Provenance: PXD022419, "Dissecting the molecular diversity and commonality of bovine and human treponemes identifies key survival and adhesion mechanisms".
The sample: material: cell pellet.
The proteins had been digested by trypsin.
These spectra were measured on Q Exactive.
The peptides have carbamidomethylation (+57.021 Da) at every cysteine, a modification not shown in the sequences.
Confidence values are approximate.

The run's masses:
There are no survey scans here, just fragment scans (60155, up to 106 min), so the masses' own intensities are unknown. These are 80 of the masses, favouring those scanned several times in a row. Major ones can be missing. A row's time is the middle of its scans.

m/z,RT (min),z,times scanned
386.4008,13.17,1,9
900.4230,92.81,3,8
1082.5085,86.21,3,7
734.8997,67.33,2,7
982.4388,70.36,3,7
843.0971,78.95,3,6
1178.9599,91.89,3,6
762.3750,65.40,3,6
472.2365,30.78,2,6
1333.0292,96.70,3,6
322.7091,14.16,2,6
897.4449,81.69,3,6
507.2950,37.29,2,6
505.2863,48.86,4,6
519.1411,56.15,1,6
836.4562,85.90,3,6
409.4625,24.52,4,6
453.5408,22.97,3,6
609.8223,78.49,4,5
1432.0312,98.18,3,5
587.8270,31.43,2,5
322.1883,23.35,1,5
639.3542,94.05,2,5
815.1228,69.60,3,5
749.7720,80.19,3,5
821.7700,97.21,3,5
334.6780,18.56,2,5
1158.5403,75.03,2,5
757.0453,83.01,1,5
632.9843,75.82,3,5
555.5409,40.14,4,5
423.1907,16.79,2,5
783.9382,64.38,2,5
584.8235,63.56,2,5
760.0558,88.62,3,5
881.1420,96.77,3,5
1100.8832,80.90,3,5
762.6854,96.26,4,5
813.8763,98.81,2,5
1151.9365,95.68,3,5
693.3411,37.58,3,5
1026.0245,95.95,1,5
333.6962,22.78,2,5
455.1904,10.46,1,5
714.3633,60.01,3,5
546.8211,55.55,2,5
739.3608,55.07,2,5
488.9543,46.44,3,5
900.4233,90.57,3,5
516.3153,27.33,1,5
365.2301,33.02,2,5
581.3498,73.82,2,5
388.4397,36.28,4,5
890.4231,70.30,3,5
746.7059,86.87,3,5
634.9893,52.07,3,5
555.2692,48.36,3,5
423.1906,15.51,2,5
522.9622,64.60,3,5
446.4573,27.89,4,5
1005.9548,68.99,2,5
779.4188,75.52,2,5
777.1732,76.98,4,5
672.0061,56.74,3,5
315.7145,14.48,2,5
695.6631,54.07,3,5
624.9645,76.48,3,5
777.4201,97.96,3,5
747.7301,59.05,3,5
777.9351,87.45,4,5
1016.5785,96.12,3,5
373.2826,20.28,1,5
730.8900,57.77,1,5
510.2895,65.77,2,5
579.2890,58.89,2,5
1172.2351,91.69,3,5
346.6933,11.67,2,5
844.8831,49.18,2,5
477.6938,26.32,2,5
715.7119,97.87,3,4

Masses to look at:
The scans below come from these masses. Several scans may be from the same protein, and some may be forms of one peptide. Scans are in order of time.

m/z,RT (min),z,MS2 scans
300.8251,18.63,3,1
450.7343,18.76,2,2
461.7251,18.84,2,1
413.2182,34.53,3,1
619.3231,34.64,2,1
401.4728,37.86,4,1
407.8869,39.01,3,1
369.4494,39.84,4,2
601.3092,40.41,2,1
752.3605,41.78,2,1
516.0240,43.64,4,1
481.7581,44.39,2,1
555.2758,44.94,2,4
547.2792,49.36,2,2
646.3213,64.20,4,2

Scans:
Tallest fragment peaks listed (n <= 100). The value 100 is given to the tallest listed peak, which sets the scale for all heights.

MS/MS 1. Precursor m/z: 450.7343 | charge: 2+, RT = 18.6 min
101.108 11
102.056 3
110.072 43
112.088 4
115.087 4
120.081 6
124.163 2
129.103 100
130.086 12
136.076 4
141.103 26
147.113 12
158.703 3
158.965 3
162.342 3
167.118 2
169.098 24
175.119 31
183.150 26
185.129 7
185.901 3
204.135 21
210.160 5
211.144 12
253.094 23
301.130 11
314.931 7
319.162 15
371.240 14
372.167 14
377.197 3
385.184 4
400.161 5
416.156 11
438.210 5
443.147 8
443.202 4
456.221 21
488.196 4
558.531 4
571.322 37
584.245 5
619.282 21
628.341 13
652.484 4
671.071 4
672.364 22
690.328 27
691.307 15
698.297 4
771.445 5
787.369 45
Ions assigned:
101.108 imm K
110.072 imm H
129.103 y1-H2O
130.086 y1-NH3
136.076 imm Y
147.113 y1
183.150 a2
204.135 y2
211.144 b2
319.162 y3
372.167 internal-AYH
385.184 y7-H2O^2
416.156 internal-YHD
438.210 y4-H2O
456.221 y4
584.245 internal-PAYHD
619.282 y5
690.328 y6
787.369 y7
Best candidate: LPAYHDGK - 99%

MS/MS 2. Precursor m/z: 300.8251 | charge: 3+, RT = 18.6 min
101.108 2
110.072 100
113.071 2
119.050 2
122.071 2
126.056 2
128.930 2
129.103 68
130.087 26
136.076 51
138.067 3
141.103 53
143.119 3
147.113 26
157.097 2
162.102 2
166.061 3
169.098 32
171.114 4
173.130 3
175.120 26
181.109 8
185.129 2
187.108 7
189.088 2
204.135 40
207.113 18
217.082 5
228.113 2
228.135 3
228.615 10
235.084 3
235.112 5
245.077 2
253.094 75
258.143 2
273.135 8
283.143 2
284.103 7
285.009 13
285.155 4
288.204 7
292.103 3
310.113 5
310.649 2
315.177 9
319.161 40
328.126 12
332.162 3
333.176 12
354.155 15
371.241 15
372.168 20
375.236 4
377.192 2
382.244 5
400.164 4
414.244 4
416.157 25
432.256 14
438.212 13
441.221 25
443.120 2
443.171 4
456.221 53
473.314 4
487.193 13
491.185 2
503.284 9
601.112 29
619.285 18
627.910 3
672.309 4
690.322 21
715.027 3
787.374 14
The same neutral mass as scan 1, in a different charge state and at about the same time. Shared peaks include scan 1's y1, y2, y3, y4, y5, y6 and y7.
Ions assigned:
101.108 imm K
110.072 imm H
129.103 y1-H2O
130.087 y1-NH3
136.076 imm Y
141.103 internal-PA-CO
147.113 y1
169.098 internal-PA
187.108 y2-NH3
204.135 y2
228.615 y4^2
253.094 internal-HD
310.113 internal-HDG
319.161 y3
332.162 internal-PAY
372.168 internal-AYH
416.157 internal-YHD
438.212 y4-H2O
456.221 y4
487.193 internal-AYHD
619.285 y5
672.309 y6-H2O
690.322 y6
787.374 y7
Best candidate: LPAYHDGK - 99%

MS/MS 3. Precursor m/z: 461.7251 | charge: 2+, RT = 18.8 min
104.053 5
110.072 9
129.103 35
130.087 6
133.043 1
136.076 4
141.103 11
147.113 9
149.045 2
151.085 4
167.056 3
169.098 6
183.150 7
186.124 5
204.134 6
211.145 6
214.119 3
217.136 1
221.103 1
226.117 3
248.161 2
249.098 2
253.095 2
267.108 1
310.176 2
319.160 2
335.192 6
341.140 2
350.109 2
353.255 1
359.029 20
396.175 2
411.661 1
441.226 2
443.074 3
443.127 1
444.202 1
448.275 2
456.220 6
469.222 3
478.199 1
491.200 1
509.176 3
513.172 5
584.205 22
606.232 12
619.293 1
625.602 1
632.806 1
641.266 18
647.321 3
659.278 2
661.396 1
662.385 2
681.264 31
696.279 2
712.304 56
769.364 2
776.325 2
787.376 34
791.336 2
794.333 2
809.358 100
Relative to scan 1, this peptide measures about 21.98 Da heavier. Recurring here: scan 1's b2, y1 and y2. Moved by the same mass: scan 1's y3 to 341.140, y4 to 478.199, y5 to 641.266, y6 to 712.304, y7 to 809.358.
Ions assigned:
110.072 imm H
129.103 y1-H2O
130.087 y1-NH3
136.076 imm Y
141.103 internal-PA-CO
147.113 y1
169.098 internal-PA
183.150 a2
186.124 y2-H2O
204.134 y2
211.145 b2
341.140 y3
396.175 y7-H2O^2
469.222 internal-PAYH
478.199 y4
509.176 internal-AYHD[Cation:Na]
606.232 internal-PAYHD[Cation:Na]
641.266 y5
712.304 y6
776.325 b7
791.336 y7-H2O
809.358 y7
Best candidate: LPAYHDGK + a sodium ion in place of a proton (+21.982 Da) (site open) - 90%

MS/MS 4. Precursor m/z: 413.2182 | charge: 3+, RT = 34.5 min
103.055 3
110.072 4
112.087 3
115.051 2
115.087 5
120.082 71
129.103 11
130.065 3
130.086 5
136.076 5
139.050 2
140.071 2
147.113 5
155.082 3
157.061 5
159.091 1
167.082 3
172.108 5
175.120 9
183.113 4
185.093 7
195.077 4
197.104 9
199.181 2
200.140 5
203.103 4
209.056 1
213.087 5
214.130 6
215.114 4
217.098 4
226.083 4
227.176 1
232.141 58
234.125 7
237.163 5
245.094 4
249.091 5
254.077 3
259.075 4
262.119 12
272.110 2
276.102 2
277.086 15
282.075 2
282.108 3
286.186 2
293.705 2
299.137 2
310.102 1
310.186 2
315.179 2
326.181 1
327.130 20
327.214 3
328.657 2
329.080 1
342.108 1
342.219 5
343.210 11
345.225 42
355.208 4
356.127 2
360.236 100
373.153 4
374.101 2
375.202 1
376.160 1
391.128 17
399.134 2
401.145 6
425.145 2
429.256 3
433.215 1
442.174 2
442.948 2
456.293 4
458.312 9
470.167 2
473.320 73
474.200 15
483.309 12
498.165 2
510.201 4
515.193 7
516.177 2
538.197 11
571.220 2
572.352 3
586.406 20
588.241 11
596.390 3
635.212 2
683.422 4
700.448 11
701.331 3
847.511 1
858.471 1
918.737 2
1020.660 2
Ions assigned:
112.087 imm R-NH3
120.082 imm F
129.103 y1-H2O
130.086 y1-NH3
147.113 y1
172.108 y3-NH3^2
199.181 internal-LI-CO
213.087 b2-CH4SO
214.130 internal-GR
227.176 internal-LI
234.125 internal-NF-CO
237.163 y4^2
249.091 a2
259.075 b2-H2O
262.119 internal-NF
277.086 b2
286.186 y2-NH3
293.705 y5^2
327.130 b3-CH4SO
327.214 internal-IGR
343.210 y3-NH3
360.236 y3
374.101 b3-NH3
375.202 internal-FNL
376.160 internal-NFN
391.128 b3
456.293 y4-NH3
473.320 y4
474.200 b4-CH4SO
510.201 a4
538.197 b4
586.406 y5
588.241 b5-CH4SO
635.212 b5-NH3
683.422 y6-NH3
700.448 y6
701.331 b6-CH4SO
847.511 y7
Best candidate: M[Oxidation]ENFNLIGRK - 99%

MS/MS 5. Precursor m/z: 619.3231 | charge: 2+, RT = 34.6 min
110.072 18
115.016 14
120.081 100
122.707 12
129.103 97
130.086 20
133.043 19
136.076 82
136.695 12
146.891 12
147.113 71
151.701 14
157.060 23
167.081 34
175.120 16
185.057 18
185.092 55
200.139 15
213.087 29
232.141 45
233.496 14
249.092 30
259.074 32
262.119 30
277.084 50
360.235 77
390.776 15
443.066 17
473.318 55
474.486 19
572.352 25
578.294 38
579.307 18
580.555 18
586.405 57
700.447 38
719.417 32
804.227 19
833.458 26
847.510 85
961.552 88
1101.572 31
Same neutral mass as scan 4, at another charge and at about the same time. The peaks in common include scan 4's b2, y1, y3, y4, y5, y6 and y7.
Ions assigned:
120.081 imm F
129.103 y1-H2O
130.086 y1-NH3
147.113 y1
213.087 b2-CH4SO
249.092 a2
259.074 b2-H2O
262.119 internal-NF
277.084 b2
360.235 y3
473.318 y4
586.405 y5
700.447 y6
847.510 y7
961.552 y8
Best candidate: M[Oxidation]ENFNLIGRK - 99%

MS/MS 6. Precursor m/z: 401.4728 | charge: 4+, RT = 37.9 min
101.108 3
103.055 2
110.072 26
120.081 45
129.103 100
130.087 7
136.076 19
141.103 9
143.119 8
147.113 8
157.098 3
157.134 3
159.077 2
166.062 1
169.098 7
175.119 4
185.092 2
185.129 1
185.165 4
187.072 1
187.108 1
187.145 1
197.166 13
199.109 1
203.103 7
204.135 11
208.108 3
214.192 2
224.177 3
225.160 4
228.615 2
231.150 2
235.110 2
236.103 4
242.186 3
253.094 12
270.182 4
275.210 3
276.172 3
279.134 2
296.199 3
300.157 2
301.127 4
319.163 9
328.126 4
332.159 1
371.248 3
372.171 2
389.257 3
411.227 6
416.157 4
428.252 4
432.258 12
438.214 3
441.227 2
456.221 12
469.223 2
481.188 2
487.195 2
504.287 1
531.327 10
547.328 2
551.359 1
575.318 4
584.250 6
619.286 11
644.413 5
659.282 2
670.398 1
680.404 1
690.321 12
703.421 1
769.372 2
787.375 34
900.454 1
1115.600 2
Against scan 1, the neutral mass is about 702.41 Da heavier. Recurring here: that scan's y1, y2, y3, y4, y5, y6 and y7.
Ions assigned:
101.108 a1
110.072 imm H
120.081 imm F
129.103 y1-H2O
130.087 y1-NH3
136.076 imm Y
141.103 internal-PA-CO
147.113 y1
157.134 internal-IA-CO
159.077 internal-AD-CO
169.098 internal-PA
185.129 internal-IA
187.072 internal-AD
187.108 y2-NH3
204.135 y2
214.192 a2
224.177 b2-H2O
225.160 b2-NH3
228.615 y4^2
235.110 internal-AY
242.186 b2
253.094 internal-HD
276.172 internal-FK
296.199 b3-NH3
300.157 internal-IAD
319.163 y3
332.159 internal-PAY
372.171 internal-AYH
389.257 internal-FKL
411.227 b4-NH3
416.157 internal-YHD
428.252 b4
438.214 y4-H2O
456.221 y4
469.223 internal-PAYH
487.195 internal-AYHD
547.328 a5
575.318 b5
584.250 internal-PAYHD
619.286 y5
690.321 y6
703.421 b6
769.372 y7-H2O
787.375 y7
900.454 y8
Best candidate: KIADFKLPAYHDGK - 99%

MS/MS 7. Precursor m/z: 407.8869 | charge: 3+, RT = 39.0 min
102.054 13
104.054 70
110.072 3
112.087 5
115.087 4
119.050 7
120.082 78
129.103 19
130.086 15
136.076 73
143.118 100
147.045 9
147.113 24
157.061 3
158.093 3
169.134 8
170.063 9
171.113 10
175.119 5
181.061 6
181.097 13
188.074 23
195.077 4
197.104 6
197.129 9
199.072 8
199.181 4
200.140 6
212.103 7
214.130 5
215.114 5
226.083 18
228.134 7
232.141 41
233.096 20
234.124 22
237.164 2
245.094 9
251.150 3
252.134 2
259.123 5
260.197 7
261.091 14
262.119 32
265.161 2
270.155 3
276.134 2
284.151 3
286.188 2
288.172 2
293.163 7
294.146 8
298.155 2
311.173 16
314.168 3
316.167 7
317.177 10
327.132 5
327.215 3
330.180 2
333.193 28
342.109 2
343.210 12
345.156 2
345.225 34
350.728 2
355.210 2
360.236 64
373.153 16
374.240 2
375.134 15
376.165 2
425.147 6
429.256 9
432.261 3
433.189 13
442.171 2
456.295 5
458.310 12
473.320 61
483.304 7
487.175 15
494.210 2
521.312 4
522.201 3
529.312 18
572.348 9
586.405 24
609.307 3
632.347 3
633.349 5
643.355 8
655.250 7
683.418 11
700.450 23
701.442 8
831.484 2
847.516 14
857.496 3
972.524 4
Relative to scan 5, this peptide measures about 15.99 Da lighter. Recurring here: scan 5's y1, y3, y4, y5, y6 and y7. Shifted by that mass: scan 5's b2 to 261.091.
Ions assigned:
102.054 imm E
104.054 imm M
112.087 imm R-NH3
120.082 imm F
129.103 y1-H2O
130.086 y1-NH3
147.113 y1
233.096 a2
237.164 y4^2
261.091 b2
286.188 y2-NH3
327.215 internal-IGR
343.210 y3-NH3
350.728 y6^2
360.236 y3
375.134 b3
376.165 internal-NFN
456.295 y4-NH3
473.320 y4
494.210 a4
522.201 b4
586.405 y5
683.418 y6-NH3
700.450 y6
847.516 y7
Best candidate: MENFNLIGRK - 99%

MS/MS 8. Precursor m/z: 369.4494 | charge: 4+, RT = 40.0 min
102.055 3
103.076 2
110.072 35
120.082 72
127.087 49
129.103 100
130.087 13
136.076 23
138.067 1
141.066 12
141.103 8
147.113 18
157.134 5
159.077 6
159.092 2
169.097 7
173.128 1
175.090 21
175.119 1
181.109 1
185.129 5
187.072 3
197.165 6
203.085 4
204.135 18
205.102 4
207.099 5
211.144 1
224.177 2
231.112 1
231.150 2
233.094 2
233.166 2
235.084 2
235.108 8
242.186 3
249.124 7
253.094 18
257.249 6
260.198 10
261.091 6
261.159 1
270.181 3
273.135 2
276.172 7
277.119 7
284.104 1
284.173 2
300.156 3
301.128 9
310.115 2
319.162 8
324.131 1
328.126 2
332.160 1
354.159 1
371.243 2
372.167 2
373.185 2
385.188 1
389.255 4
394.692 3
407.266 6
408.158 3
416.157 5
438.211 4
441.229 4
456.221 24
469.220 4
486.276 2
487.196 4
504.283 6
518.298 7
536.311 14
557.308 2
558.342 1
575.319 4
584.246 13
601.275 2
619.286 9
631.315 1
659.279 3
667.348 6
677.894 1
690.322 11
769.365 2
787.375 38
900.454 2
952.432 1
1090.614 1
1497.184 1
Against scan 6, the neutral mass is about 128.09 Da lighter. The peaks in common include that scan's y1, y2, y3, y4, y5, y6, y7 and y8. Shifted by that mass: scan 6's b4 to 300.156 (b3 here), b6 to 575.319 (b5 here).
Ions assigned:
110.072 imm H
120.082 imm F
129.103 y1-H2O
130.087 y1-NH3
136.076 imm Y
141.103 internal-PA-CO
147.113 y1
157.134 a2
159.077 internal-AD-CO
169.097 internal-PA
185.129 b2
187.072 internal-AD
204.135 y2
207.099 y5^3
211.144 internal-LP
235.108 internal-AY
242.186 internal-KL
253.094 internal-HD
273.135 internal-YH-CO
276.172 internal-FK
300.156 b3
301.128 internal-YH
310.115 internal-HDG
319.162 y3
332.160 internal-PAY
372.167 internal-AYH
385.188 y7-H2O^2
389.255 internal-FKL
416.157 internal-YHD
438.211 y4-H2O
456.221 y4
469.220 internal-PAYH
487.196 internal-AYHD
504.283 internal-DFKL
557.308 b5-H2O
575.319 b5
584.246 internal-PAYHD
601.275 y5-H2O
619.286 y5
690.322 y6
769.365 y7-H2O
787.375 y7
900.454 y8
Best candidate: IADFKLPAYHDGK - 99%

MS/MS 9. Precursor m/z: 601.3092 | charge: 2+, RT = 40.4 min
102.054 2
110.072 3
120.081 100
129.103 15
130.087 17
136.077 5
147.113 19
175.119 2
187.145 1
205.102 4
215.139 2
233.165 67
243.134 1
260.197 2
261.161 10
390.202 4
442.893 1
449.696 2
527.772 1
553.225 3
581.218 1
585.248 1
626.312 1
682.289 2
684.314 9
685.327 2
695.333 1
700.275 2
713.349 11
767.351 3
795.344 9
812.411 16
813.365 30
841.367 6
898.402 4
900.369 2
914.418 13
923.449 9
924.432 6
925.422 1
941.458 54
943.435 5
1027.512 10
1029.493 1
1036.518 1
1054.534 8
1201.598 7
Ions assigned:
102.054 imm E
120.081 imm F
129.103 y1-H2O
130.087 y1-NH3
147.113 y1
187.145 internal-TI-CO
215.139 internal-TI
233.165 a2
243.134 internal-IE
260.197 y2
261.161 b2
390.202 b3
527.772 y9^2
626.312 y5
695.333 y6-H2O
713.349 y6
812.411 y7
841.367 b7
923.449 y8-H2O
924.432 y8-NH3
941.458 y8
1036.518 y9-H2O
1054.534 y9
Best candidate: FIEVSNETIK, carrying a sodium ion in place of a proton (+21.982 Da) at an undetermined site - 90%

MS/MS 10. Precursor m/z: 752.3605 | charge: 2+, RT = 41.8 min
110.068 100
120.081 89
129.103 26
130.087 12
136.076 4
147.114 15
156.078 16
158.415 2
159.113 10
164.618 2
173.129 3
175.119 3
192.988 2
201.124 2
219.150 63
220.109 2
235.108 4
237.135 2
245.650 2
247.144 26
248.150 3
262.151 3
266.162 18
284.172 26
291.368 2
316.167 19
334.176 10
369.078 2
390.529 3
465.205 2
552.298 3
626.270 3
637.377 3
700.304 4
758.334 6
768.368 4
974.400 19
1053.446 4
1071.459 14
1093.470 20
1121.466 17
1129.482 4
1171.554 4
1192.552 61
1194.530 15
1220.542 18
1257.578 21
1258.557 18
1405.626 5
Ions assigned:
120.081 imm F
129.103 y1-H2O
130.087 y1-NH3
147.114 y1
219.150 a2
235.108 internal-FS
237.135 internal-VH
247.144 b2
266.162 y2-H2O
284.172 y2
316.167 b3-H2O
334.176 b3
758.334 b7
974.400 b9
1053.446 y9-H2O
1071.459 y9
1121.466 b10
1192.552 a11
1220.542 b11
1257.578 y11
Best candidate: VFSVSTDSEFVHK plus a sodium ion in place of a proton (+21.982 Da), site not determined - 90%

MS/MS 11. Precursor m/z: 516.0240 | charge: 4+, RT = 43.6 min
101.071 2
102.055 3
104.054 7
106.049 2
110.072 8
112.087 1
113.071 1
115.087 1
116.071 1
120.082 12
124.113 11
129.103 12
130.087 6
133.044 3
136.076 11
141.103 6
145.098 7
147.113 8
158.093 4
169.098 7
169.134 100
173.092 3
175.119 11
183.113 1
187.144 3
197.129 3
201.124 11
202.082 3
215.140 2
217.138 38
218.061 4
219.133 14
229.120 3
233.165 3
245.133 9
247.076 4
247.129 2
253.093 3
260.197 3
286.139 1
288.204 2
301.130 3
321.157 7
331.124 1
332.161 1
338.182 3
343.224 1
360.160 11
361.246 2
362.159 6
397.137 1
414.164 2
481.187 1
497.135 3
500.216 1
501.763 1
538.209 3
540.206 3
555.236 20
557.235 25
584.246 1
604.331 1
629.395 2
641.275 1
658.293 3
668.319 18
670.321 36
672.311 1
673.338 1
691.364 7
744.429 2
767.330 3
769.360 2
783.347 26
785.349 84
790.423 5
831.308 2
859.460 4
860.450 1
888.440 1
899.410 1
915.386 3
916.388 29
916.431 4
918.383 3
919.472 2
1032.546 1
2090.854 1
Ions assigned:
102.055 imm E
110.072 imm H
120.082 imm F
129.103 y1-H2O
130.087 y1-NH3
136.076 imm Y
147.113 y1
260.197 y2
361.246 y3
604.331 y5
691.364 y6
919.472 y8
Best candidate: LPAYHDGKFIEVSNETIK - 90%

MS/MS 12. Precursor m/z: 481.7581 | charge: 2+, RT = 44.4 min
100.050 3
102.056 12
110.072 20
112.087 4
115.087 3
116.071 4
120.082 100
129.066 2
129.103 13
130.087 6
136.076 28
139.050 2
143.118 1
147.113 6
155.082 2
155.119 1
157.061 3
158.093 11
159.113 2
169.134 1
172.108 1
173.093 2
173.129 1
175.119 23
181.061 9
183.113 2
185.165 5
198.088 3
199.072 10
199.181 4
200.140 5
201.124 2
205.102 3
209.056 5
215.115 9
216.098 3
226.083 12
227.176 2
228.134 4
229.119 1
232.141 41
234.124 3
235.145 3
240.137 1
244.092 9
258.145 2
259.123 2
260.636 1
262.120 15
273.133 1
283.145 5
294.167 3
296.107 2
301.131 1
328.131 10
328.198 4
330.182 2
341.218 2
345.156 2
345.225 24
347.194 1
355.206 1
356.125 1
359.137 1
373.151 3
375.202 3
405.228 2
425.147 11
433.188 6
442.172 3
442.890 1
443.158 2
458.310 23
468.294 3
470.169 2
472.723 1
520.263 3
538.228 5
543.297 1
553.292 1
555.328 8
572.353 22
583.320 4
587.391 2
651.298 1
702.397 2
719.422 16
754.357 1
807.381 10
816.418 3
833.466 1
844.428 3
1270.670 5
Ions assigned:
102.056 a1
112.087 imm R-NH3
120.082 imm F
158.093 y1-NH3
175.119 y1
199.181 internal-LI-CO
200.140 internal-NL-CO
215.115 y2-NH3
216.098 a2
226.083 b2-H2O
227.176 internal-LI
228.134 internal-NL
232.141 y2
234.124 internal-NF-CO
244.092 b2
262.120 internal-NF
328.198 y3-NH3
341.218 internal-NLI
345.225 y3
373.151 b3-H2O
375.202 internal-FNL
458.310 y4
555.328 y5-NH3
572.353 y5
702.397 y6-NH3
719.422 y6
833.466 y7
Best candidate: ENFNLIGR - 99%

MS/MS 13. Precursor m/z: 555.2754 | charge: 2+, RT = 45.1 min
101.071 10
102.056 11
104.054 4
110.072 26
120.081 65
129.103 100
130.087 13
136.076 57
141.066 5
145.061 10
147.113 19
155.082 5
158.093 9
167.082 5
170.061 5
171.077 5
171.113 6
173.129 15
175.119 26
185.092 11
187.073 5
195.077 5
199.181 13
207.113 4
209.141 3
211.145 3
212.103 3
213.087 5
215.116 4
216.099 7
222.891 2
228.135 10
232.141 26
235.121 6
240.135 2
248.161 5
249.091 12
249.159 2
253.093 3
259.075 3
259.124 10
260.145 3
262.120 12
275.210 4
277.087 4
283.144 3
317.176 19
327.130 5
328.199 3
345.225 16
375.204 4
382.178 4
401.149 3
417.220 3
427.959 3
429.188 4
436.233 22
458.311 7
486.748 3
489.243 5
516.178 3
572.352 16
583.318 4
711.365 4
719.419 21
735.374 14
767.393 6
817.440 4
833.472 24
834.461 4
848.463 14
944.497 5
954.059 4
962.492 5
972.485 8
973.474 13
Against scan 5, this peptide measures about 128.10 Da lighter. The peaks in common include scan 5's b2. Shifted by that mass: that scan's y3 to 232.141 (y2 here), y4 to 345.225 (y3 here), y5 to 458.311 (y4 here), y6 to 572.352 (y5 here), y7 to 719.419 (y6 here).
Ions assigned:
102.056 imm E
104.054 imm M
120.081 imm F
158.093 y1-NH3
175.119 y1
213.087 b2-CH4SO
215.116 y2-NH3
232.141 y2
249.091 a2
259.075 b2-H2O
277.087 b2
327.130 b3-CH4SO
328.199 y3-NH3
345.225 y3
375.204 internal-FNL
458.311 y4
489.243 internal-NFNL
572.352 y5
719.419 y6
833.472 y7
944.497 y8-H2O
962.492 y8
Best candidate: M[Oxidation]ENFNLIGR - 99%

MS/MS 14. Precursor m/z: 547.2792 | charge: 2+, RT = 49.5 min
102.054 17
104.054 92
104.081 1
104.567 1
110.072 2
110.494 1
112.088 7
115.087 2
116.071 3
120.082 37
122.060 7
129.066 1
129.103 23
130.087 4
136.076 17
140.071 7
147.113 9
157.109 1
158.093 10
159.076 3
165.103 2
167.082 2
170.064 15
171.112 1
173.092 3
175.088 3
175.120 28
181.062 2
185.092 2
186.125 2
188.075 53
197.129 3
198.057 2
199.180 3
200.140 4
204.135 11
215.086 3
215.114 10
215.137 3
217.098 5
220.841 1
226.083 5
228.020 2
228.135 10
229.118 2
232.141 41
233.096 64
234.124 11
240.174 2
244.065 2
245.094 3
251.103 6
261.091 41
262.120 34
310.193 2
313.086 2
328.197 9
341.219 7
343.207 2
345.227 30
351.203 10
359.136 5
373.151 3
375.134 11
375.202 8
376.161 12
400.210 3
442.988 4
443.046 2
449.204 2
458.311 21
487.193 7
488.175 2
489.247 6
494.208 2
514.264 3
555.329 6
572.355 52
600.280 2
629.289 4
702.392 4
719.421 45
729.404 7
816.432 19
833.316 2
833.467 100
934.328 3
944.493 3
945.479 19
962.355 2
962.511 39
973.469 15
Against scan 13, the neutral mass is about 15.99 Da lighter. Shared peaks include scan 13's y1, y2, y3, y4, y5, y6, y7 and y8. Shifted by that mass: scan 13's b2 to 261.091.
Ions assigned:
102.054 imm E
104.054 imm M
112.088 imm R-NH3
120.082 imm F
157.109 y1-H2O
158.093 y1-NH3
171.112 internal-IG
175.120 y1
200.140 internal-NL-CO
215.114 y2-NH3
228.135 internal-NL
232.141 y2
233.096 a2
234.124 internal-NF-CO
261.091 b2
262.120 internal-NF
328.197 y3-NH3
341.219 internal-NLI
345.227 y3
375.134 b3
375.202 internal-FNL
376.161 internal-NFN
458.311 y4
489.247 internal-NFNL
555.329 y5-NH3
572.355 y5
702.392 y6-NH3
719.421 y6
816.432 y7-NH3
833.467 y7
944.493 y8-H2O
945.479 y8-NH3
962.511 y8
Best candidate: MENFNLIGR - 99%

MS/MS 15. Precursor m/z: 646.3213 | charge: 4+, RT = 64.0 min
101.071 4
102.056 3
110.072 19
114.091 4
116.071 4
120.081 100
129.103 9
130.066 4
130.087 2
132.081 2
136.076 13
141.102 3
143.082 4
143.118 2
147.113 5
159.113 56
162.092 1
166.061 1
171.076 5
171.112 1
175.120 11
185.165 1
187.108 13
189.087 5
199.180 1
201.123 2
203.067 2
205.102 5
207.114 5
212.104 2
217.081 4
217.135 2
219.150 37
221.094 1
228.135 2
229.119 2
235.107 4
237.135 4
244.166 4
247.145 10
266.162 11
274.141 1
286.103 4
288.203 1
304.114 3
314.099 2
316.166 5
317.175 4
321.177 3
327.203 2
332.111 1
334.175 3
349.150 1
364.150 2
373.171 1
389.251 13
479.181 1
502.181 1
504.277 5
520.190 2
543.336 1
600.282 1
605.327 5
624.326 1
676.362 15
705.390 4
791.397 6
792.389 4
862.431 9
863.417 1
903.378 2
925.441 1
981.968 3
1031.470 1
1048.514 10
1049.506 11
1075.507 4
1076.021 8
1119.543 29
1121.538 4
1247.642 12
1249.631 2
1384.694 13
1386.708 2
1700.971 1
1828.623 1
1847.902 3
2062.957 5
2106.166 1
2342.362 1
Ions assigned:
102.056 imm E
110.072 imm H
120.081 imm F
159.113 internal-SV-CO
171.076 internal-ST-H2O
175.120 y1
187.108 internal-SV
189.087 internal-ST
203.067 internal-DS
207.114 internal-FS-CO
217.081 internal-TD
219.150 a2
235.107 internal-FS
237.135 internal-VH
247.145 b2
266.162 internal-HK
274.141 internal-SVS
286.103 internal-STD-H2O
288.203 y2
304.114 internal-STD
314.099 internal-DSE-H2O
316.166 b3-H2O
332.111 internal-DSE
334.175 b3
364.150 internal-SEF
389.251 y3
479.181 internal-DSEF
504.277 y4
605.327 y5
624.326 y11^2
676.362 y6
791.397 y7
862.431 y8
1031.470 y9-NH3
1048.514 y9
1075.507 y19^2
1119.543 y10
1247.642 y11
1384.694 y12
2062.957 y18
Best candidate: VFSVSTDSEFVHKAWADATDTIR - 99%

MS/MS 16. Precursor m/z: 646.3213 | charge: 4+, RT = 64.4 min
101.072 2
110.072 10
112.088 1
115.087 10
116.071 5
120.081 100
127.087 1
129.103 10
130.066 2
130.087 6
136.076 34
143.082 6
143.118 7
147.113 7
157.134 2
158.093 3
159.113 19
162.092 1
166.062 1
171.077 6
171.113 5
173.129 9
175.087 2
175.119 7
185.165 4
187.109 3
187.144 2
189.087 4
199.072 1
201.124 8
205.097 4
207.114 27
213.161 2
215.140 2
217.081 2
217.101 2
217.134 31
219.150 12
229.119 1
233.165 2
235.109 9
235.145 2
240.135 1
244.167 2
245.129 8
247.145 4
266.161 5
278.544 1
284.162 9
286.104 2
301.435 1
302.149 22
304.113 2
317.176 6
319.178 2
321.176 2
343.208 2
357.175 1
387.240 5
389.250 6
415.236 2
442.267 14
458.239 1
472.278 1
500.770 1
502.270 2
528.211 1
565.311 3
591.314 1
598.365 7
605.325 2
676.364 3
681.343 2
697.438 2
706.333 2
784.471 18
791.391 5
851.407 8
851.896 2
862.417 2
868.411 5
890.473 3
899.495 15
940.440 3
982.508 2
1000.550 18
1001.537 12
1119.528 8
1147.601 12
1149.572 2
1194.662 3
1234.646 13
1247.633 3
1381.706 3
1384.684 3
The same precursor as scan 15 and at about the same time. Shared peaks include scan 15's y3, y5, y6, y7, y8, y10, y11 and y12.
Ions assigned:
110.072 imm H
112.088 imm R-NH3
120.081 imm F
158.093 y1-NH3
175.119 y1
219.150 a2
247.145 b2
286.104 internal-STD-H2O
304.113 internal-STD
389.250 y3
415.236 b4-H2O
502.270 b5-H2O
605.325 y5
676.364 y6
791.391 y7
862.417 y8
1119.528 y10
1247.633 y11
1384.684 y12
Best candidate: VFSVSTDSEFVHKAWADATDTIR - 90%
Looks chimeric with: AAPFGIFSFTDSVRPPTK, charge 3, m/z 646.68; its peaks: b2 143.082, y1 147.113, b3 240.135, y4 442.267, y5 598.365, y6 697.438, y7 784.471, y8 899.495, y11 1234.646, y12 1381.706

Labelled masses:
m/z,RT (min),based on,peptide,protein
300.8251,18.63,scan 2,LPAYHDGK,ahpC
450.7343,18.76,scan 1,LPAYHDGK,ahpC
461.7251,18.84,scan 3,"LPAYHDGK and a sodium ion in place of a proton (+21.982 Da), position not fixed by the fragments",ahpC
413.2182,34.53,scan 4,M[Oxidation]ENFNLIGRK,ahpC
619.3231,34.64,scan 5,M[Oxidation]ENFNLIGRK,ahpC
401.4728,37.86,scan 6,KIADFKLPAYHDGK,ahpC
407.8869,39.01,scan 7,MENFNLIGRK,ahpC
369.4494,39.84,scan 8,IADFKLPAYHDGK,ahpC
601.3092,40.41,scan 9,"FIEVSNETIK and a sodium ion in place of a proton (+21.982 Da), position not fixed by the fragments",ahpC
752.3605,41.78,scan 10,VFSVSTDSEFVHK + a sodium ion in place of a proton (+21.982 Da) (site open),ahpC
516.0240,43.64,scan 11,LPAYHDGKFIEVSNETIK,ahpC
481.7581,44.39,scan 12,ENFNLIGR,ahpC
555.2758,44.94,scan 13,M[Oxidation]ENFNLIGR,ahpC
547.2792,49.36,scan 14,MENFNLIGR,ahpC
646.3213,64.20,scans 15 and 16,VFSVSTDSEFVHKAWADATDTIR,ahpC

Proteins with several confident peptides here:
- Scans 1, 2, 3, 4, 5, 6, 7, 8, 9, 10, 11, 12, 13, 14, 15 and 16: 10 peptides of Alkyl hydroperoxide reductase C (ahpC, A0A0B7GXQ1, Treponema phagedenis). These scans cover residues 1-33 and 71-93 of its 190 residues.